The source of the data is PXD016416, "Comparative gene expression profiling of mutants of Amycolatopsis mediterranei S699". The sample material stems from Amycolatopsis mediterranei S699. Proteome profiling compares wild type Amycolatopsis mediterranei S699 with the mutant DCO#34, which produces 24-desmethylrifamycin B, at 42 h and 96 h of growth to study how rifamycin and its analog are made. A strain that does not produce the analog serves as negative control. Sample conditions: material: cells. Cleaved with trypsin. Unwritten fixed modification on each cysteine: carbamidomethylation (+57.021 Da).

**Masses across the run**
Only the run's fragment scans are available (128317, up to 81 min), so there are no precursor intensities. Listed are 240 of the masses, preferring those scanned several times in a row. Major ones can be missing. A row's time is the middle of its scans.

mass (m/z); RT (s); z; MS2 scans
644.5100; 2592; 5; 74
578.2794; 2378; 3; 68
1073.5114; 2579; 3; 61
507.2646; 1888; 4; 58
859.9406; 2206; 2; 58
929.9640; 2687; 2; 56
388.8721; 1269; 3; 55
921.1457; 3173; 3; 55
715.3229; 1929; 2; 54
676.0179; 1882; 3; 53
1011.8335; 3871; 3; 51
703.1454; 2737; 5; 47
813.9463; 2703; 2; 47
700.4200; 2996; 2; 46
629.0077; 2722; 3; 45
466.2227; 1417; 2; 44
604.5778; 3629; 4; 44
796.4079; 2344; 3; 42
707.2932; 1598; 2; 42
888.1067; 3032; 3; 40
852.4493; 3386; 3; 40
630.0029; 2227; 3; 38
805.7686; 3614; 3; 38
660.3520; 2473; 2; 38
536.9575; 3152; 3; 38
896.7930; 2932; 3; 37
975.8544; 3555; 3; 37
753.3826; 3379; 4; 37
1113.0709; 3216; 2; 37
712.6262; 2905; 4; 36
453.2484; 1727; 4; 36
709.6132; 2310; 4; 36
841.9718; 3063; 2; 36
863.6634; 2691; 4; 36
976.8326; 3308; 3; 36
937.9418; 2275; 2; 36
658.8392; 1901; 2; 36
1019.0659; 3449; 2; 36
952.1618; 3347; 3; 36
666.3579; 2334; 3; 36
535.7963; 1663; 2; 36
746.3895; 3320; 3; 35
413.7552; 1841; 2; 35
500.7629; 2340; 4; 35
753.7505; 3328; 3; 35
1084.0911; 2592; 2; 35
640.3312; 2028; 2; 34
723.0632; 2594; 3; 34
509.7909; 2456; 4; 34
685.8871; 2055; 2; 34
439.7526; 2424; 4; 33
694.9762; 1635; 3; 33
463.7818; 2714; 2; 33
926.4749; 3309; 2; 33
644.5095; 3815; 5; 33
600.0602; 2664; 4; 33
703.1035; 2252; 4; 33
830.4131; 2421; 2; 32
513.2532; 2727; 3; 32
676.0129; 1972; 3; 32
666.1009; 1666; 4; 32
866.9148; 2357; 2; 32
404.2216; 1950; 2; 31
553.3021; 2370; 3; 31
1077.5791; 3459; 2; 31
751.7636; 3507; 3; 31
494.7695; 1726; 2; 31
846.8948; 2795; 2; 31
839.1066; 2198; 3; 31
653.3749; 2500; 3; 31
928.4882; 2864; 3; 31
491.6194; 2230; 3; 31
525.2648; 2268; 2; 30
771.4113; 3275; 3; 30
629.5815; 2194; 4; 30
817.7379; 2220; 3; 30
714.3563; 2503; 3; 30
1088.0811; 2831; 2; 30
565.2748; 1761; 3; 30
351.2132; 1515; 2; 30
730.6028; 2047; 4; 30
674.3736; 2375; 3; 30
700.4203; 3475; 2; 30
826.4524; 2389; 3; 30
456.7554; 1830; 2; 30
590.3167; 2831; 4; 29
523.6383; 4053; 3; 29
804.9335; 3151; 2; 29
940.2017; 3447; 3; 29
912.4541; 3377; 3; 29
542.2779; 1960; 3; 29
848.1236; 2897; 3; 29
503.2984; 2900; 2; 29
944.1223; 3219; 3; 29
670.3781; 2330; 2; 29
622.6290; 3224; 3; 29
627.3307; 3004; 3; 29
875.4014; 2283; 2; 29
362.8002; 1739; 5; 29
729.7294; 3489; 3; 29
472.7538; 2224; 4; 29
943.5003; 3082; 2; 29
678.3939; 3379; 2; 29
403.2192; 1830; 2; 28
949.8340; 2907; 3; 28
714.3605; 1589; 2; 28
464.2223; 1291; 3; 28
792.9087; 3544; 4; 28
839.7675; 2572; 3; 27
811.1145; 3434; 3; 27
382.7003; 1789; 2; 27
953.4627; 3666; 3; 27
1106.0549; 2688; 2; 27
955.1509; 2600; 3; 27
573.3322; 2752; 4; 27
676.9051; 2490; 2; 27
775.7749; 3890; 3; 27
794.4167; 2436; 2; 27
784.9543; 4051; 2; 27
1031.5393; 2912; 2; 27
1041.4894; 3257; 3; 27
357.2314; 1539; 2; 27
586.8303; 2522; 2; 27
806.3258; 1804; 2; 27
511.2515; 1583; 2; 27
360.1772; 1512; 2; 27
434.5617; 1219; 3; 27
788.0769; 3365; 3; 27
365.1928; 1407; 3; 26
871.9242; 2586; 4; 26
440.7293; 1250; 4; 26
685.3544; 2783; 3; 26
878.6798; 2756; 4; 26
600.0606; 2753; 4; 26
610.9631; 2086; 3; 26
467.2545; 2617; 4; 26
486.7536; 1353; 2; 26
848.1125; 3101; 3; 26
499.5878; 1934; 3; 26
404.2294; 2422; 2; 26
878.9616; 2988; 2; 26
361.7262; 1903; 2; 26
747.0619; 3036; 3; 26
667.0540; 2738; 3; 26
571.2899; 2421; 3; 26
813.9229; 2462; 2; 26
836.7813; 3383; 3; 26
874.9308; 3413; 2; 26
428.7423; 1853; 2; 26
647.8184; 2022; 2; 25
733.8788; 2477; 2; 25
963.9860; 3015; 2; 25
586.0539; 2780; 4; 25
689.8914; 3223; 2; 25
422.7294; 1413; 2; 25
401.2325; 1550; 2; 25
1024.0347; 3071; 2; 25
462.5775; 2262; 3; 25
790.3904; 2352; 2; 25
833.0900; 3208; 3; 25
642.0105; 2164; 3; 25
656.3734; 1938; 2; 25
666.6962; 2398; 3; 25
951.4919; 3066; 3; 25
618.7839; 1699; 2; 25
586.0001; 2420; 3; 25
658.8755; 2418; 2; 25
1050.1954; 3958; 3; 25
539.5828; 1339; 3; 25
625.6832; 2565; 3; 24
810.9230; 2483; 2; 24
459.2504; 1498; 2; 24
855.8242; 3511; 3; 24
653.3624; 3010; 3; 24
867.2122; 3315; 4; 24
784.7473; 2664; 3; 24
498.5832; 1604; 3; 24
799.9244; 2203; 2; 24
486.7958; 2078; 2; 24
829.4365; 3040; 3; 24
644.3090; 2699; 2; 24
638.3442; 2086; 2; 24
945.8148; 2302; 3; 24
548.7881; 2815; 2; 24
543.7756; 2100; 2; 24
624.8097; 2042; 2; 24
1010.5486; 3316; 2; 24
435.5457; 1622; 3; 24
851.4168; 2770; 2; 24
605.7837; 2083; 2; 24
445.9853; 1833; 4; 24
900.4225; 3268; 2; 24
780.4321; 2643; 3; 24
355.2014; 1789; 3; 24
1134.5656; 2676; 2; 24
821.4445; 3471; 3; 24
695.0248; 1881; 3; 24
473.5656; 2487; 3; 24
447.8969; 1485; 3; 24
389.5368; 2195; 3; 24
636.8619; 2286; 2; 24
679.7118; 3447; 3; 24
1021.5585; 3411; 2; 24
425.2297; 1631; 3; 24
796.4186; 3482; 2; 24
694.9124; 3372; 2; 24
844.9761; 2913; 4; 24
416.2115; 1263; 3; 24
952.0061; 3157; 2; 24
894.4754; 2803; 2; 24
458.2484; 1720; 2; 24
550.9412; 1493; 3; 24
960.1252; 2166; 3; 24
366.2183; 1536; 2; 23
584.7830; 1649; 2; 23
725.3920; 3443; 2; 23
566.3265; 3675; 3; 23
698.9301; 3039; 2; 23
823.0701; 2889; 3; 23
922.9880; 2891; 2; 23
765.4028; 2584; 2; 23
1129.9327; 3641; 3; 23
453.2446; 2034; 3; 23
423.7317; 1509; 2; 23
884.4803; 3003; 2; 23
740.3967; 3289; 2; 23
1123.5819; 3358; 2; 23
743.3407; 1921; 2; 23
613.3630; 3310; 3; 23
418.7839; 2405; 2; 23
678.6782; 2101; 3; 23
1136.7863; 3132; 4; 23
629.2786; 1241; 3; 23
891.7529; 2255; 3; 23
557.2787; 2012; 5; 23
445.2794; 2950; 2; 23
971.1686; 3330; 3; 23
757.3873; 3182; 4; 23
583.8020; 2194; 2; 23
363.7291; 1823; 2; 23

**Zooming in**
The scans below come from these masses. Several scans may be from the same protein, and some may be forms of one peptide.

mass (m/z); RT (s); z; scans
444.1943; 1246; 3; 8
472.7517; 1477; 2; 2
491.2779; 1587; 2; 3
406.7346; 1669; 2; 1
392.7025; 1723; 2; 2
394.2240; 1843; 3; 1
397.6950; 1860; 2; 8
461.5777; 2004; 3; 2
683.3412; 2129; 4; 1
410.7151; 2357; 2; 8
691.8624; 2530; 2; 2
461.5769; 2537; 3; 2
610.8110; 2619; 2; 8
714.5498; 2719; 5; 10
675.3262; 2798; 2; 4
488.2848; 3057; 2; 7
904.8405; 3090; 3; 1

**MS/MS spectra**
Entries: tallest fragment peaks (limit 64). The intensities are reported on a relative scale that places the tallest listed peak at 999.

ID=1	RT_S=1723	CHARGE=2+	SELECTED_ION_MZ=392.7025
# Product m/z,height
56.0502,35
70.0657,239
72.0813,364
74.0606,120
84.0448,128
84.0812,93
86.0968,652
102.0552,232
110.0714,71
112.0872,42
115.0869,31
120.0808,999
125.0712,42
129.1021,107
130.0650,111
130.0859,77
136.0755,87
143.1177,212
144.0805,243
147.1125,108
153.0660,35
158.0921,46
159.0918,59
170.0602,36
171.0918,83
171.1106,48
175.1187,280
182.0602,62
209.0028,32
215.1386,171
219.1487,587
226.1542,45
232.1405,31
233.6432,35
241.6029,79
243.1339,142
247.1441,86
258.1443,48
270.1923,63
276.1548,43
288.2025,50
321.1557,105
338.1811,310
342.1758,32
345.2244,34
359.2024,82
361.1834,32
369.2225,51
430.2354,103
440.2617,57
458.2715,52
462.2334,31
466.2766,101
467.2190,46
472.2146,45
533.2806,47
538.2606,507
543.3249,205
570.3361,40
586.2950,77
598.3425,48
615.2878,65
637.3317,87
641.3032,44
Assignments: no assignments
Candidate: unidentified

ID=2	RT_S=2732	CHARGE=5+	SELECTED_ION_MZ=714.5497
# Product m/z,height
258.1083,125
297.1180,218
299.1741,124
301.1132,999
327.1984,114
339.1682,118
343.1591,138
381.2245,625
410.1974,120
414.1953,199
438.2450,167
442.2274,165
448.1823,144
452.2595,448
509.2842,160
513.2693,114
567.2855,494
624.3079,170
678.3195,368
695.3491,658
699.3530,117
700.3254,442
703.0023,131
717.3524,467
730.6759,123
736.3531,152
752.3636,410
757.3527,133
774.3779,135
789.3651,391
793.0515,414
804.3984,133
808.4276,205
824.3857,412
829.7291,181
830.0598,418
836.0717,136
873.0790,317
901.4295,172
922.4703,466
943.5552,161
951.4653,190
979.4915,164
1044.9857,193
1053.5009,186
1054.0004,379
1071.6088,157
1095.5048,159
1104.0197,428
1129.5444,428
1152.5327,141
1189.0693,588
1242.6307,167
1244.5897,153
Assignments: no assignments
Candidate: no confident match

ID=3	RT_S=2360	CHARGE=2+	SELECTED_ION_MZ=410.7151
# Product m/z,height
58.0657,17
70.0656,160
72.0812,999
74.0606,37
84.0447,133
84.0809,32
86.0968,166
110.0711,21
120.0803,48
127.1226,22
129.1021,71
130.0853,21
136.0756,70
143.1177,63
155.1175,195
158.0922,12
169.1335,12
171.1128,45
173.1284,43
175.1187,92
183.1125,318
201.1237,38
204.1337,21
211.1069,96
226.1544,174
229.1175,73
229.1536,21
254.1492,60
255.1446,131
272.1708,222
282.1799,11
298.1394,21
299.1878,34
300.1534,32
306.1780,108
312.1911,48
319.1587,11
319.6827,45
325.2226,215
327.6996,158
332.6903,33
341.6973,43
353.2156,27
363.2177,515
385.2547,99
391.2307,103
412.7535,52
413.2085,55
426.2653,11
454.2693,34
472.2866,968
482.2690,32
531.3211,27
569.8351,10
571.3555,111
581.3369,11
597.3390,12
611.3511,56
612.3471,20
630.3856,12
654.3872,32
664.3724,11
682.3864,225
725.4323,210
Assignments: no assignments
Candidate: no peptide assigned

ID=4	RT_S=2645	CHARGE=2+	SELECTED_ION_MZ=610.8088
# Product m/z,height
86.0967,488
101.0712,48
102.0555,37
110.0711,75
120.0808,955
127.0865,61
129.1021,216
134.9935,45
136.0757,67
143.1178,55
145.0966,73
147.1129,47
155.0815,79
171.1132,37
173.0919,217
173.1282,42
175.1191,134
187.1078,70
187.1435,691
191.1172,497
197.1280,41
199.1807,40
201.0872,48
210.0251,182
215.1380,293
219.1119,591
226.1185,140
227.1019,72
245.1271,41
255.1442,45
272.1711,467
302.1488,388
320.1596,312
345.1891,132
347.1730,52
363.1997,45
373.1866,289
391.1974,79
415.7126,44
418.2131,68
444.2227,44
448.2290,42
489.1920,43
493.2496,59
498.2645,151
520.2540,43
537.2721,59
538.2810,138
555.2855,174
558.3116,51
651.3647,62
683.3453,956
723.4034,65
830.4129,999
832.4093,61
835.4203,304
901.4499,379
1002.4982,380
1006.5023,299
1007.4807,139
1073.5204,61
Assignments: 830.41 y8, 683.35 y7, 120.08 immonium F, 219.11 b2, 191.12 a2, 272.17 y2, 302.15 b3-H2O, 1002.50 y10, 901.45 y9, 320.16 b3, 373.19 b4-H2O, 173.09 int AT, 555.29 y5, 498.26 y4, 175.12 y1, 391.20 b4, 155.08 int GP, 145.10 int AT-CO, 227.10 int PE, 127.09 int GP-CO, 537.27 y11++, 347.17 int AFAG, 255.14 y2-NH3, 363.20 a4, 415.71 y8++, 520.25 b5-H2O, 102.06 immonium E
Candidate: FATAFAGGPEPR (prob. 99%)

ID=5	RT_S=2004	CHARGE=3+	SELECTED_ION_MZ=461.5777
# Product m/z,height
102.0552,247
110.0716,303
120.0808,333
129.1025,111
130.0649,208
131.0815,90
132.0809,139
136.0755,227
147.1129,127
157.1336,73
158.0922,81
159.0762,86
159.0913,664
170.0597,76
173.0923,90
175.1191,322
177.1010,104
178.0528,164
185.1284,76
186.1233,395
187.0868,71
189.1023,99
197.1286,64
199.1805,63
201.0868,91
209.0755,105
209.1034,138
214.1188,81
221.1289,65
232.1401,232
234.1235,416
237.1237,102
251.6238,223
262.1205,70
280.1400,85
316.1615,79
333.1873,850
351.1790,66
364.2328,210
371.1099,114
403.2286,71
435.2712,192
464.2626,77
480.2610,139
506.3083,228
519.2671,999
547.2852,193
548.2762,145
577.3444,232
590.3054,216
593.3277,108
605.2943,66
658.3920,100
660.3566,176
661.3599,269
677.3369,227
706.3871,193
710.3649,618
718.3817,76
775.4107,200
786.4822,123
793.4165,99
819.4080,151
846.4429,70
Assignments: 519.27 y4, 333.19 y3, 159.09 immonium W, 175.12 y1, 110.07 immonium H, 102.06 immonium E, 577.34 b6, 232.14 y2, 506.31 b5, 677.34 y6, 251.62 y4-NH3++, 590.31 y5, 364.23 b3, 775.41 b8-H2O, 706.39 b7, 435.27 b4, 209.10 int HA, 793.42 b8, 201.09 int AE, 131.08 int SA-CO, 173.09 int AE-CO, 159.08 int SA, 280.14 int HAA, 214.12 int AAA, 158.09 y1-NH3, 316.16 y3-NH3, 846.44 b9-H2O, 351.18 int HAAA, 199.18 a2
Candidate: IIHAAAESAWTGR (prob. 99%)

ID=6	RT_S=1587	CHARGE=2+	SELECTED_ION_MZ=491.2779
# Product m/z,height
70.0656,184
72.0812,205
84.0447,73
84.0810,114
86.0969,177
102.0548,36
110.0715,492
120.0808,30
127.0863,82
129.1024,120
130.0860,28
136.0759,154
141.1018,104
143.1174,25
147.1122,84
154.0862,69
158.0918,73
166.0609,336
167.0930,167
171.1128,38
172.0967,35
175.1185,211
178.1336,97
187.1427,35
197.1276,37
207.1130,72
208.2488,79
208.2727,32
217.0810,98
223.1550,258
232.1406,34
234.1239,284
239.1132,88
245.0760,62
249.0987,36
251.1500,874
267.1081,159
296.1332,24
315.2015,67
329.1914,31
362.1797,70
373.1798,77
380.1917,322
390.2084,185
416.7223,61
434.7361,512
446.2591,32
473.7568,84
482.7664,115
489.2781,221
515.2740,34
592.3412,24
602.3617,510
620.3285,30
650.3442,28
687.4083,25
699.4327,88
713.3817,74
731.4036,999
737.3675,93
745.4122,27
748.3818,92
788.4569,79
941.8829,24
Assignments: 731.40 y7, 251.15 b2, 434.74 y8++, 602.36 y6, 110.07 immonium H, 380.19 b3, 223.16 a2, 489.28 y5, 175.12 y1, 72.08 immonium V, 390.21 y4, 86.10 immonium L/I, 267.11 int HE, 482.77 precursor-NH3++, 239.11 int HE-CO, 373.18 y4-NH3, 158.09 y1-NH3, 84.04 immonium E-H2O, 362.18 b3-H2O, 171.11 int VA, 249.10 int HE-H2O, 102.05 immonium E, 232.14 y2, 143.12 int VA-CO, 592.34 b5
Candidate: LHELVASGR (prob. 99%)

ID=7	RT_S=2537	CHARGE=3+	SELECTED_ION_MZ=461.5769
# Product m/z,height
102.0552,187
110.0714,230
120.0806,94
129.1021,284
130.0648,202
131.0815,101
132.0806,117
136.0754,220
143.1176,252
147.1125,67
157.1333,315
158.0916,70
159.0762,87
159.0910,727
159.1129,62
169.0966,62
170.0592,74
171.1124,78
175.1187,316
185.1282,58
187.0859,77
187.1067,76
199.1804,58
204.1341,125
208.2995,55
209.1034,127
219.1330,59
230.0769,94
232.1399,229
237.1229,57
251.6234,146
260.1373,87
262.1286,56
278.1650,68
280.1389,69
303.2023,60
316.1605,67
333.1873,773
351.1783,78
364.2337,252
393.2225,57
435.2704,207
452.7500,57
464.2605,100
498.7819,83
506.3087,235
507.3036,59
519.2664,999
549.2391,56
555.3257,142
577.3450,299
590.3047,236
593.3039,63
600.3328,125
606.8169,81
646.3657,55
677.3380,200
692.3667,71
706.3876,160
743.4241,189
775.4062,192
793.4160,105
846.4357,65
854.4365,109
The same precursor as scan 5, but 9 min later. The peaks in common include scan 5's b7, b8, y1, y2, y3, y4, y5 and y6.
Assignments: 519.27 y4, 333.19 y3, 159.09 immonium W, 175.12 y1, 577.35 b6, 364.23 b3, 590.30 y5, 506.31 b5, 110.07 immonium H, 232.14 y2, 435.27 b4, 677.34 y6, 775.41 b8-H2O, 102.06 immonium E, 706.39 b7, 251.62 y4-NH3++, 209.10 int HA, 793.42 b8, 131.08 int SA-CO, 159.08 int SA, 260.14 y4++, 351.18 int HAAA, 158.09 y1-NH3, 280.14 int HAA, 316.16 y3-NH3, 199.18 a2, 393.22 int IHAA
Candidate: IIHAAAESAWTGR (prob. 99%)

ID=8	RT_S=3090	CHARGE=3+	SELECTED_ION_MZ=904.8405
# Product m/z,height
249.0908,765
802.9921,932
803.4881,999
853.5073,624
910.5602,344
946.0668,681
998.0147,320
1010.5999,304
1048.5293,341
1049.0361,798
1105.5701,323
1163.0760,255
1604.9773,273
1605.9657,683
Assignments: no assignments
Candidate: no reliable match

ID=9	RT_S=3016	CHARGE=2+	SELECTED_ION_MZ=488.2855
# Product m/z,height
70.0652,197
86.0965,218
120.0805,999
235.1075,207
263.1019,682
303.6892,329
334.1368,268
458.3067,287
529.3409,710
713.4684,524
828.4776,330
Assignments: 120.08 immonium F, 529.34 y5, 263.10 b2, 713.47 y7, 828.48 y8, 458.31 y4, 334.14 b3, 86.10 immonium L/I, 235.11 a2
Candidate: FDALAGLLR (prob. 99%)

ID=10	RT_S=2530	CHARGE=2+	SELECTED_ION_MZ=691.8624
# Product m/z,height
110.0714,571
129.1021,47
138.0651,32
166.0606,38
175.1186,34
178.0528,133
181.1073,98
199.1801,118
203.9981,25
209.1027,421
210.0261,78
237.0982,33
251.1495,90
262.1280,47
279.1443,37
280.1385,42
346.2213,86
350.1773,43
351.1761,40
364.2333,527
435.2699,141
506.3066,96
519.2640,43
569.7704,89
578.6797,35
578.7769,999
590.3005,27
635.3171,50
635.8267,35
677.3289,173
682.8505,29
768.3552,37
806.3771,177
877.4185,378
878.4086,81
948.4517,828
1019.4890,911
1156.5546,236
The same neutral mass as scan 5, at another charge, but 9 min later. Shared peaks include scan 5's b3, b4, b5, y1, y4, y5 and y6.
Assignments: 578.78 y11++, 1019.49 y10, 948.45 y9, 110.07 immonium H, 364.23 b3, 209.10 int HA, 877.42 y8, 1156.55 y11, 806.38 y7, 677.33 y6, 435.27 b4, 199.18 a2, 181.11 int HA-CO, 506.31 b5, 251.15 int IH, 569.77 y11-H2O++, 346.22 b3-H2O, 635.32 y12++, 519.26 y4, 280.14 int HAA, 351.18 int HAAA, 175.12 y1, 682.85 precursor-H2O++, 590.30 y5
Candidate: IIHAAAESAWTGR (prob. 99%)

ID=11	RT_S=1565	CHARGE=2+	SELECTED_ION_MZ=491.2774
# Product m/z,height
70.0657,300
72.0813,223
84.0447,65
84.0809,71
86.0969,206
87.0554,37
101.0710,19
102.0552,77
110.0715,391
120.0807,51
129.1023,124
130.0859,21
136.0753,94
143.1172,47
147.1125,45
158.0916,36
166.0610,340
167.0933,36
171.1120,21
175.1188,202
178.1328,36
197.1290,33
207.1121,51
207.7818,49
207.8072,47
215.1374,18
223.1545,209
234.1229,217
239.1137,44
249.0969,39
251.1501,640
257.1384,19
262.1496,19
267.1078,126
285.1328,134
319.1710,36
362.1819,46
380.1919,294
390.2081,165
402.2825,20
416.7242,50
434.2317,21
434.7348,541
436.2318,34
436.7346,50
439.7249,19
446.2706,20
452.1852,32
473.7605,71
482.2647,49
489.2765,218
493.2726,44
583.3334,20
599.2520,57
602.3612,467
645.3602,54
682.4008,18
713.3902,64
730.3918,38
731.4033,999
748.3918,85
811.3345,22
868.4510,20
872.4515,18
The same precursor as scan 6 and at about the same time. Shared peaks include that scan's b2, b3, y1, y4, y5, y6, y7 and y8++.
Assignments: 731.40 y7, 251.15 b2, 434.73 y8++, 602.36 y6, 110.07 immonium H, 380.19 b3, 72.08 immonium V, 489.28 y5, 223.15 a2, 86.10 immonium L/I, 175.12 y1, 390.21 y4, 267.11 int HE, 102.06 immonium E, 84.04 immonium E-H2O, 713.39 y7-H2O, 143.12 int VA-CO, 362.18 b3-H2O, 239.11 int HE-CO, 493.27 b4, 249.10 int HE-H2O, 319.17 y3, 158.09 y1-NH3, 171.11 int VA
Candidate: LHELVASGR (prob. 99%)

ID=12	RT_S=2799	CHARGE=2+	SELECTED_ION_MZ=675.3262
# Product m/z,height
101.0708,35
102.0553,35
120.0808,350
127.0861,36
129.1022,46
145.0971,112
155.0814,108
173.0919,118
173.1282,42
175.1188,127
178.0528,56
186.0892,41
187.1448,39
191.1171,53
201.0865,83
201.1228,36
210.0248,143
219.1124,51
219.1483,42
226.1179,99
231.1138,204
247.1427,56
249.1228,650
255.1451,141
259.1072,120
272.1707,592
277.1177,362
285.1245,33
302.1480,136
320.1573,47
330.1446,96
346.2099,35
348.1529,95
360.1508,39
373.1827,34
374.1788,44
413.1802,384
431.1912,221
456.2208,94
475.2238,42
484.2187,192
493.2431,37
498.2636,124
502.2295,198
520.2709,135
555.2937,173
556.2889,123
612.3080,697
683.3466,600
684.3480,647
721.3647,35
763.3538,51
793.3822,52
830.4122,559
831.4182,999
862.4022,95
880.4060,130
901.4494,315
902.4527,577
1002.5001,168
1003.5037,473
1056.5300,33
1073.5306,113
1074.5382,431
Relative to scan 4, this peptide measures about 129.03 Da heavier. The peaks in common include scan 4's y1, y2, y4, y5, y7, y8, y9 and y10. Shifted by that mass: scan 4's b2 to 348.15 (b3 here).
Assignments: 612.31 y6, 249.12 a2, 683.35 y7, 272.17 y2, 830.41 y8, 277.12 b2, 120.08 immonium F, 901.45 y9, 431.19 b4-H2O, 502.23 b5-H2O, 555.29 y5, 1002.50 y10, 255.15 y2-NH3, 175.12 y1, 498.26 y4, 259.11 b2-H2O, 173.09 int AT, 1073.53 y11, 145.10 int AT-CO, 155.08 int GP, 330.14 b3-H2O, 348.15 b3, 191.12 int FA-CO, 219.11 int FA, 320.16 a3, 493.24 y10-NH3++, 127.09 int GP-CO, 102.06 a1
Candidate: EFATAFAGGPEPR (prob. 99%)

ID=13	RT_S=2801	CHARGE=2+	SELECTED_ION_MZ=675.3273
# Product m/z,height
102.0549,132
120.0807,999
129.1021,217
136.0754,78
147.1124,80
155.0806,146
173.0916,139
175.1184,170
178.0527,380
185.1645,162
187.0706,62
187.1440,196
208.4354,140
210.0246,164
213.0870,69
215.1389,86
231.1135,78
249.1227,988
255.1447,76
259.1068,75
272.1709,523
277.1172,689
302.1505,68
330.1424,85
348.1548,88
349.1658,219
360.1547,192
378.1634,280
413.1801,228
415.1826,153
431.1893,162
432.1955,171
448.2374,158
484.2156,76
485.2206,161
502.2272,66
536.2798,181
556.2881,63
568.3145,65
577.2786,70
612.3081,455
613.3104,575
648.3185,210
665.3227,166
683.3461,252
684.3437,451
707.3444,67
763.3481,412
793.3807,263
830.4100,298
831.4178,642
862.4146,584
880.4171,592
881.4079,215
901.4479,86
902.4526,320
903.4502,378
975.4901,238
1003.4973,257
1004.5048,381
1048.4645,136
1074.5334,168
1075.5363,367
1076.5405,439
The same precursor as scan 12 and at about the same time. Recurring here: scan 12's b2, b3, y1, y2, y6, y7, y8 and y9.
Assignments: 120.08 immonium F, 249.12 a2, 277.12 b2, 272.17 y2, 612.31 y6, 830.41 y8, 683.35 y7, 175.12 y1, 431.19 b4-H2O, 102.05 a1, 348.15 b3, 901.45 y9, 330.14 b3-H2O, 255.14 y2-NH3, 259.11 b2-H2O, 502.23 b5-H2O
Candidate: EFATAFAGGPEPR (prob. 99%)

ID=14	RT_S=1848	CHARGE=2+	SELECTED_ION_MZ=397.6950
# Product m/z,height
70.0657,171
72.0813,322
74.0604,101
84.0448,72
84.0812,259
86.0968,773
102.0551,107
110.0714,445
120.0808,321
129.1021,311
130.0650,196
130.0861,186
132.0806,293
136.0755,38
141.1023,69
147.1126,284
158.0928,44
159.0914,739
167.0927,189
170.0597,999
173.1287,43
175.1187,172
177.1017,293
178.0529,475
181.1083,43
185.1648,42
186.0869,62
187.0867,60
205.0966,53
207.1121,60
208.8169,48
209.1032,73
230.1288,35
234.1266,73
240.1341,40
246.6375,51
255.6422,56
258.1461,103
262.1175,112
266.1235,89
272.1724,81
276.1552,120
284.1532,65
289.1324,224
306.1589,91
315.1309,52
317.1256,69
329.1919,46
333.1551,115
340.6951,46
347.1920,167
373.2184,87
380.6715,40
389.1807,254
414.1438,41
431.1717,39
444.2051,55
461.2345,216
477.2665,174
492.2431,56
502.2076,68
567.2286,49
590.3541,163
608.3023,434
Assignments: no assignments
Candidate: no confident match

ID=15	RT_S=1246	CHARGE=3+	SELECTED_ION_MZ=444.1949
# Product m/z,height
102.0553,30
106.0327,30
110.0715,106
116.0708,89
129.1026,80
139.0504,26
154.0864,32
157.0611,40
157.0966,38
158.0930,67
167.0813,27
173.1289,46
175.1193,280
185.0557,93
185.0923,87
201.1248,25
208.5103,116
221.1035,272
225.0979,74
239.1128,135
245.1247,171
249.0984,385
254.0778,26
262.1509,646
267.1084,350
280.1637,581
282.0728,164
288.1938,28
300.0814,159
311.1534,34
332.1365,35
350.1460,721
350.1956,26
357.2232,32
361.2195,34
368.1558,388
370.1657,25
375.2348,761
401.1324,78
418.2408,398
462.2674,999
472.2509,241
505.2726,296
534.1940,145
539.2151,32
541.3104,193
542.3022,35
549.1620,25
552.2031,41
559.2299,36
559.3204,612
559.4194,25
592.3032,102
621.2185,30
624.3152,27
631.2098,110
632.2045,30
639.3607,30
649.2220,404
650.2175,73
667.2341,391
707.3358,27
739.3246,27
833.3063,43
Assignments: no assignments
Candidate: unidentified

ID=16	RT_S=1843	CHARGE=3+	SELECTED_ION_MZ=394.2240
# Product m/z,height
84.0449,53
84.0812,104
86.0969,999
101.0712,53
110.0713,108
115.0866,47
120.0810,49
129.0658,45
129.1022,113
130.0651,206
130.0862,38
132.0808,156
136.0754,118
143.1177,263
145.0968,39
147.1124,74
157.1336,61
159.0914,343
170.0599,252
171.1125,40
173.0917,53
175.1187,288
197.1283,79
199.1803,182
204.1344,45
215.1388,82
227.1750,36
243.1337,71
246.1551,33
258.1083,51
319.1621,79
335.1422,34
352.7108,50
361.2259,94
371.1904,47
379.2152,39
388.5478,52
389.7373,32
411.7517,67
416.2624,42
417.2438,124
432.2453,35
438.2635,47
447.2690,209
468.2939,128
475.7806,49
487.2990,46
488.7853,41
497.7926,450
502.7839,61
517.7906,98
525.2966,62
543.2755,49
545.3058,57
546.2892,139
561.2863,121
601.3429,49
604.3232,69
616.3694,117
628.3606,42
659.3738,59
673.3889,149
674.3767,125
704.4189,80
Assignments: 497.79 y9++, 159.09 immonium W, 175.12 y1, 447.27 y8++, 468.29 y4, 361.23 y6++, 704.42 y6-NH3, 411.75 y7++, 388.55 precursor-NH3+++, 352.71 y6-NH3++, 371.19 int TATP, 438.26 y8-H2O++, 488.79 y9-H2O++
Candidate: WTATPRPPVR (prob. 99%)

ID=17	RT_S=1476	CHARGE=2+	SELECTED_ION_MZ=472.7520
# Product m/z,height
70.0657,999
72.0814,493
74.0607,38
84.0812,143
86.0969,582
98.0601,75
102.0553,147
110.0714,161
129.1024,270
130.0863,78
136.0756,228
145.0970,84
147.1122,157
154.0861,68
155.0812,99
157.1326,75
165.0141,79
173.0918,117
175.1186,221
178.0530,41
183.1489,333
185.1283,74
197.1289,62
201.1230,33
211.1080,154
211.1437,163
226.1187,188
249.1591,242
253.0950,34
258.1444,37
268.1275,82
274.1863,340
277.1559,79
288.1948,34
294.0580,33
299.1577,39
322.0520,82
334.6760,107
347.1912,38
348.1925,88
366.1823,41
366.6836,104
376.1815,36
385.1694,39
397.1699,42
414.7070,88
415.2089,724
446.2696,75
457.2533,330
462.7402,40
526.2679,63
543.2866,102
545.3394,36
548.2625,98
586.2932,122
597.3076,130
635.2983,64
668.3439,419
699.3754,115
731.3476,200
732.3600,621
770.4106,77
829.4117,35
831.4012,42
Assignments: 86.10 immonium L/I, 72.08 immonium V, 668.34 y6, 274.19 y2, 249.16 a2, 136.08 immonium Y, 175.12 y1, 110.07 immonium H, 597.31 y5, 334.68 y6++, 348.19 b3, 277.16 b2, 526.27 y4, 831.40 y7, 299.16 y5++
Candidate: LYAAHDVR (prob. 99%)

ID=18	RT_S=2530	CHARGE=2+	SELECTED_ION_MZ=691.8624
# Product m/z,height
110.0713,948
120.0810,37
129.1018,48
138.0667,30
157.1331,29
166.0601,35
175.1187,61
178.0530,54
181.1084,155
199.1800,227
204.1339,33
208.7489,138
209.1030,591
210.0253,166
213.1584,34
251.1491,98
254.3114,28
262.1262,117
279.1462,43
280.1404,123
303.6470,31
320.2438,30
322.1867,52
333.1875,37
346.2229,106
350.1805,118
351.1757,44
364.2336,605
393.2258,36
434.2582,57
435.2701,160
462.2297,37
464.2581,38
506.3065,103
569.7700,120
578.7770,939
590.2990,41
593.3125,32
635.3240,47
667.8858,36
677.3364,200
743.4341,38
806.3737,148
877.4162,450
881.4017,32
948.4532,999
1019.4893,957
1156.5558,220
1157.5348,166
Same precursor as scan 10 and at about the same time. The peaks in common include that scan's y6, y7, y8, y9, y10, y11, y11++ and y12++.
Assignments: 948.45 y9, 1019.49 y10, 110.07 immonium H, 578.78 y11++, 364.23 b3, 209.10 int HA, 877.42 y8, 199.18 a2, 1156.56 y11, 677.34 y6, 435.27 b4, 181.11 int HA-CO, 806.37 y7, 280.14 int HAA, 569.77 y11-H2O++, 346.22 b3-H2O, 506.31 b5, 251.15 int IH, 175.12 y1, 322.19 int IHA, 635.32 y12++, 351.18 int HAAA, 590.30 y5, 333.19 y3, 393.23 int IHAA
Candidate: IIHAAAESAWTGR (prob. 99%)

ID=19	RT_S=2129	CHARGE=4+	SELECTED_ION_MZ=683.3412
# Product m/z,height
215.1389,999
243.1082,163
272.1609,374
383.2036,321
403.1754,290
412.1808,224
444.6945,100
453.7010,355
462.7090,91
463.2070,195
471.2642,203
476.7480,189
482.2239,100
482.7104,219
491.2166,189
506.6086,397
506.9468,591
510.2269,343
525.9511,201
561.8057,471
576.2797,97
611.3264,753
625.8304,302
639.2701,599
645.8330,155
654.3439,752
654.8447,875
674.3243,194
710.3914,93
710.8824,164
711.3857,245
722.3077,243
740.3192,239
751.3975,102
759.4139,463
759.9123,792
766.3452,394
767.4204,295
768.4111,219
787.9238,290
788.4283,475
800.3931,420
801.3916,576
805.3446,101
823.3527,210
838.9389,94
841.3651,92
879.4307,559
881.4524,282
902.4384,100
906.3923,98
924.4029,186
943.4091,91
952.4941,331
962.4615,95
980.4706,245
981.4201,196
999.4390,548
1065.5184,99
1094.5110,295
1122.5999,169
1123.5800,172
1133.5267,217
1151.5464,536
Assignments: 611.33 b5-H2O, 801.39 y13++, 879.43 b16++, 383.20 b3-H2O, 980.47 y17++
Candidate: WTIDLAAGTVTEDRLDDRPGEFPR (prob. 35%)

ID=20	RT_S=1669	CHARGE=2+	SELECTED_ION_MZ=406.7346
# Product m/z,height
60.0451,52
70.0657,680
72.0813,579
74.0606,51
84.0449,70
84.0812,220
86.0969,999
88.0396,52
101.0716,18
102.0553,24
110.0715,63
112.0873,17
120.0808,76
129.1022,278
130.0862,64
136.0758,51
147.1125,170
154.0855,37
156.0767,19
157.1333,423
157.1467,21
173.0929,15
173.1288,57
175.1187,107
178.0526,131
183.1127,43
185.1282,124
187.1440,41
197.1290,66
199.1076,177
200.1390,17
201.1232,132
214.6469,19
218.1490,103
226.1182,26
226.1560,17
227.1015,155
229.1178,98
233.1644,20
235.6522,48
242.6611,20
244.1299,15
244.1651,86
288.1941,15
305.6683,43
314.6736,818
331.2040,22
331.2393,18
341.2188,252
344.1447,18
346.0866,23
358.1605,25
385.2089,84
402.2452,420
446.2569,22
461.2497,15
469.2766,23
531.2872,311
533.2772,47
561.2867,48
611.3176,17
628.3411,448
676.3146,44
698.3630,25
Assignments: 86.10 immonium L/I, 314.67 y6++, 70.07 immonium P, 72.08 immonium V, 628.34 y6, 157.13 a2, 402.25 y4, 531.29 y5, 199.11 int PE-CO, 227.10 int PE, 185.13 b2, 175.12 y1, 84.04 immonium E-H2O, 305.67 y6-H2O++, 102.06 immonium E, 611.32 y6-NH3, 112.09 immonium R-NH3
Candidate: ALPEAGVR (prob. 99%)

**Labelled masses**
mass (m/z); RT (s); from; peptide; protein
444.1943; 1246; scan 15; unknown; -
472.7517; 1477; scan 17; LYAAHDVR; NADH-dependent dihydrogenase (A0A9R0U614)
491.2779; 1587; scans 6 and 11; LHELVASGR; NADH-dependent dihydrogenase (A0A9R0U614)
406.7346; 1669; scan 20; ALPEAGVR; 1,4-alpha-glucan branching enzyme (A0A9R0U708)
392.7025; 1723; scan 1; unknown; -
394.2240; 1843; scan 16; WTATPRPPVR; NADH-dependent dihydrogenase (A0A9R0U614)
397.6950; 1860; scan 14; unknown; -
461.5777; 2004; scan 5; IIHAAAESAWTGR; NADH-dependent dihydrogenase (A0A9R0U614)
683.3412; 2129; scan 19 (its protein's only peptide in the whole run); WTIDLAAGTVTEDRLDDRPGEFPR (only a guess); Dioxygenase (A0A9R0NVS0), if the peptide is right (rests on one peptide)
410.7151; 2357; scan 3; unknown; -
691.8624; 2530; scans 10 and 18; IIHAAAESAWTGR; NADH-dependent dihydrogenase (A0A9R0U614)
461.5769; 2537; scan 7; IIHAAAESAWTGR; NADH-dependent dihydrogenase (A0A9R0U614)
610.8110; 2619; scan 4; FATAFAGGPEPR; NADH-dependent dihydrogenase (A0A9R0U614)
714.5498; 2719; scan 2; unknown; -
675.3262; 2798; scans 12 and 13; EFATAFAGGPEPR; NADH-dependent dihydrogenase (A0A9R0U614)
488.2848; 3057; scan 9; FDALAGLLR; 1,4-alpha-glucan branching enzyme (A0A9R0U708)
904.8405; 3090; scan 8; unknown; -

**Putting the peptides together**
- Scans 4, 5, 6, 7, 10, 11, 12, 13, 16, 17 and 18: 6 peptides of NADH-dependent dihydrogenase (RAM_03135, A0A9R0U614). These scans cover residues 128-135, 143-151, 241-250, 296-308 and 320-332 of its 342 residues.
- Scans 9 and 20: 2 peptides of 1,4-alpha-glucan branching enzyme (RAM_08380, A0A9R0U708). These scans cover residues 347-354 and 461-469 of its 501 residues.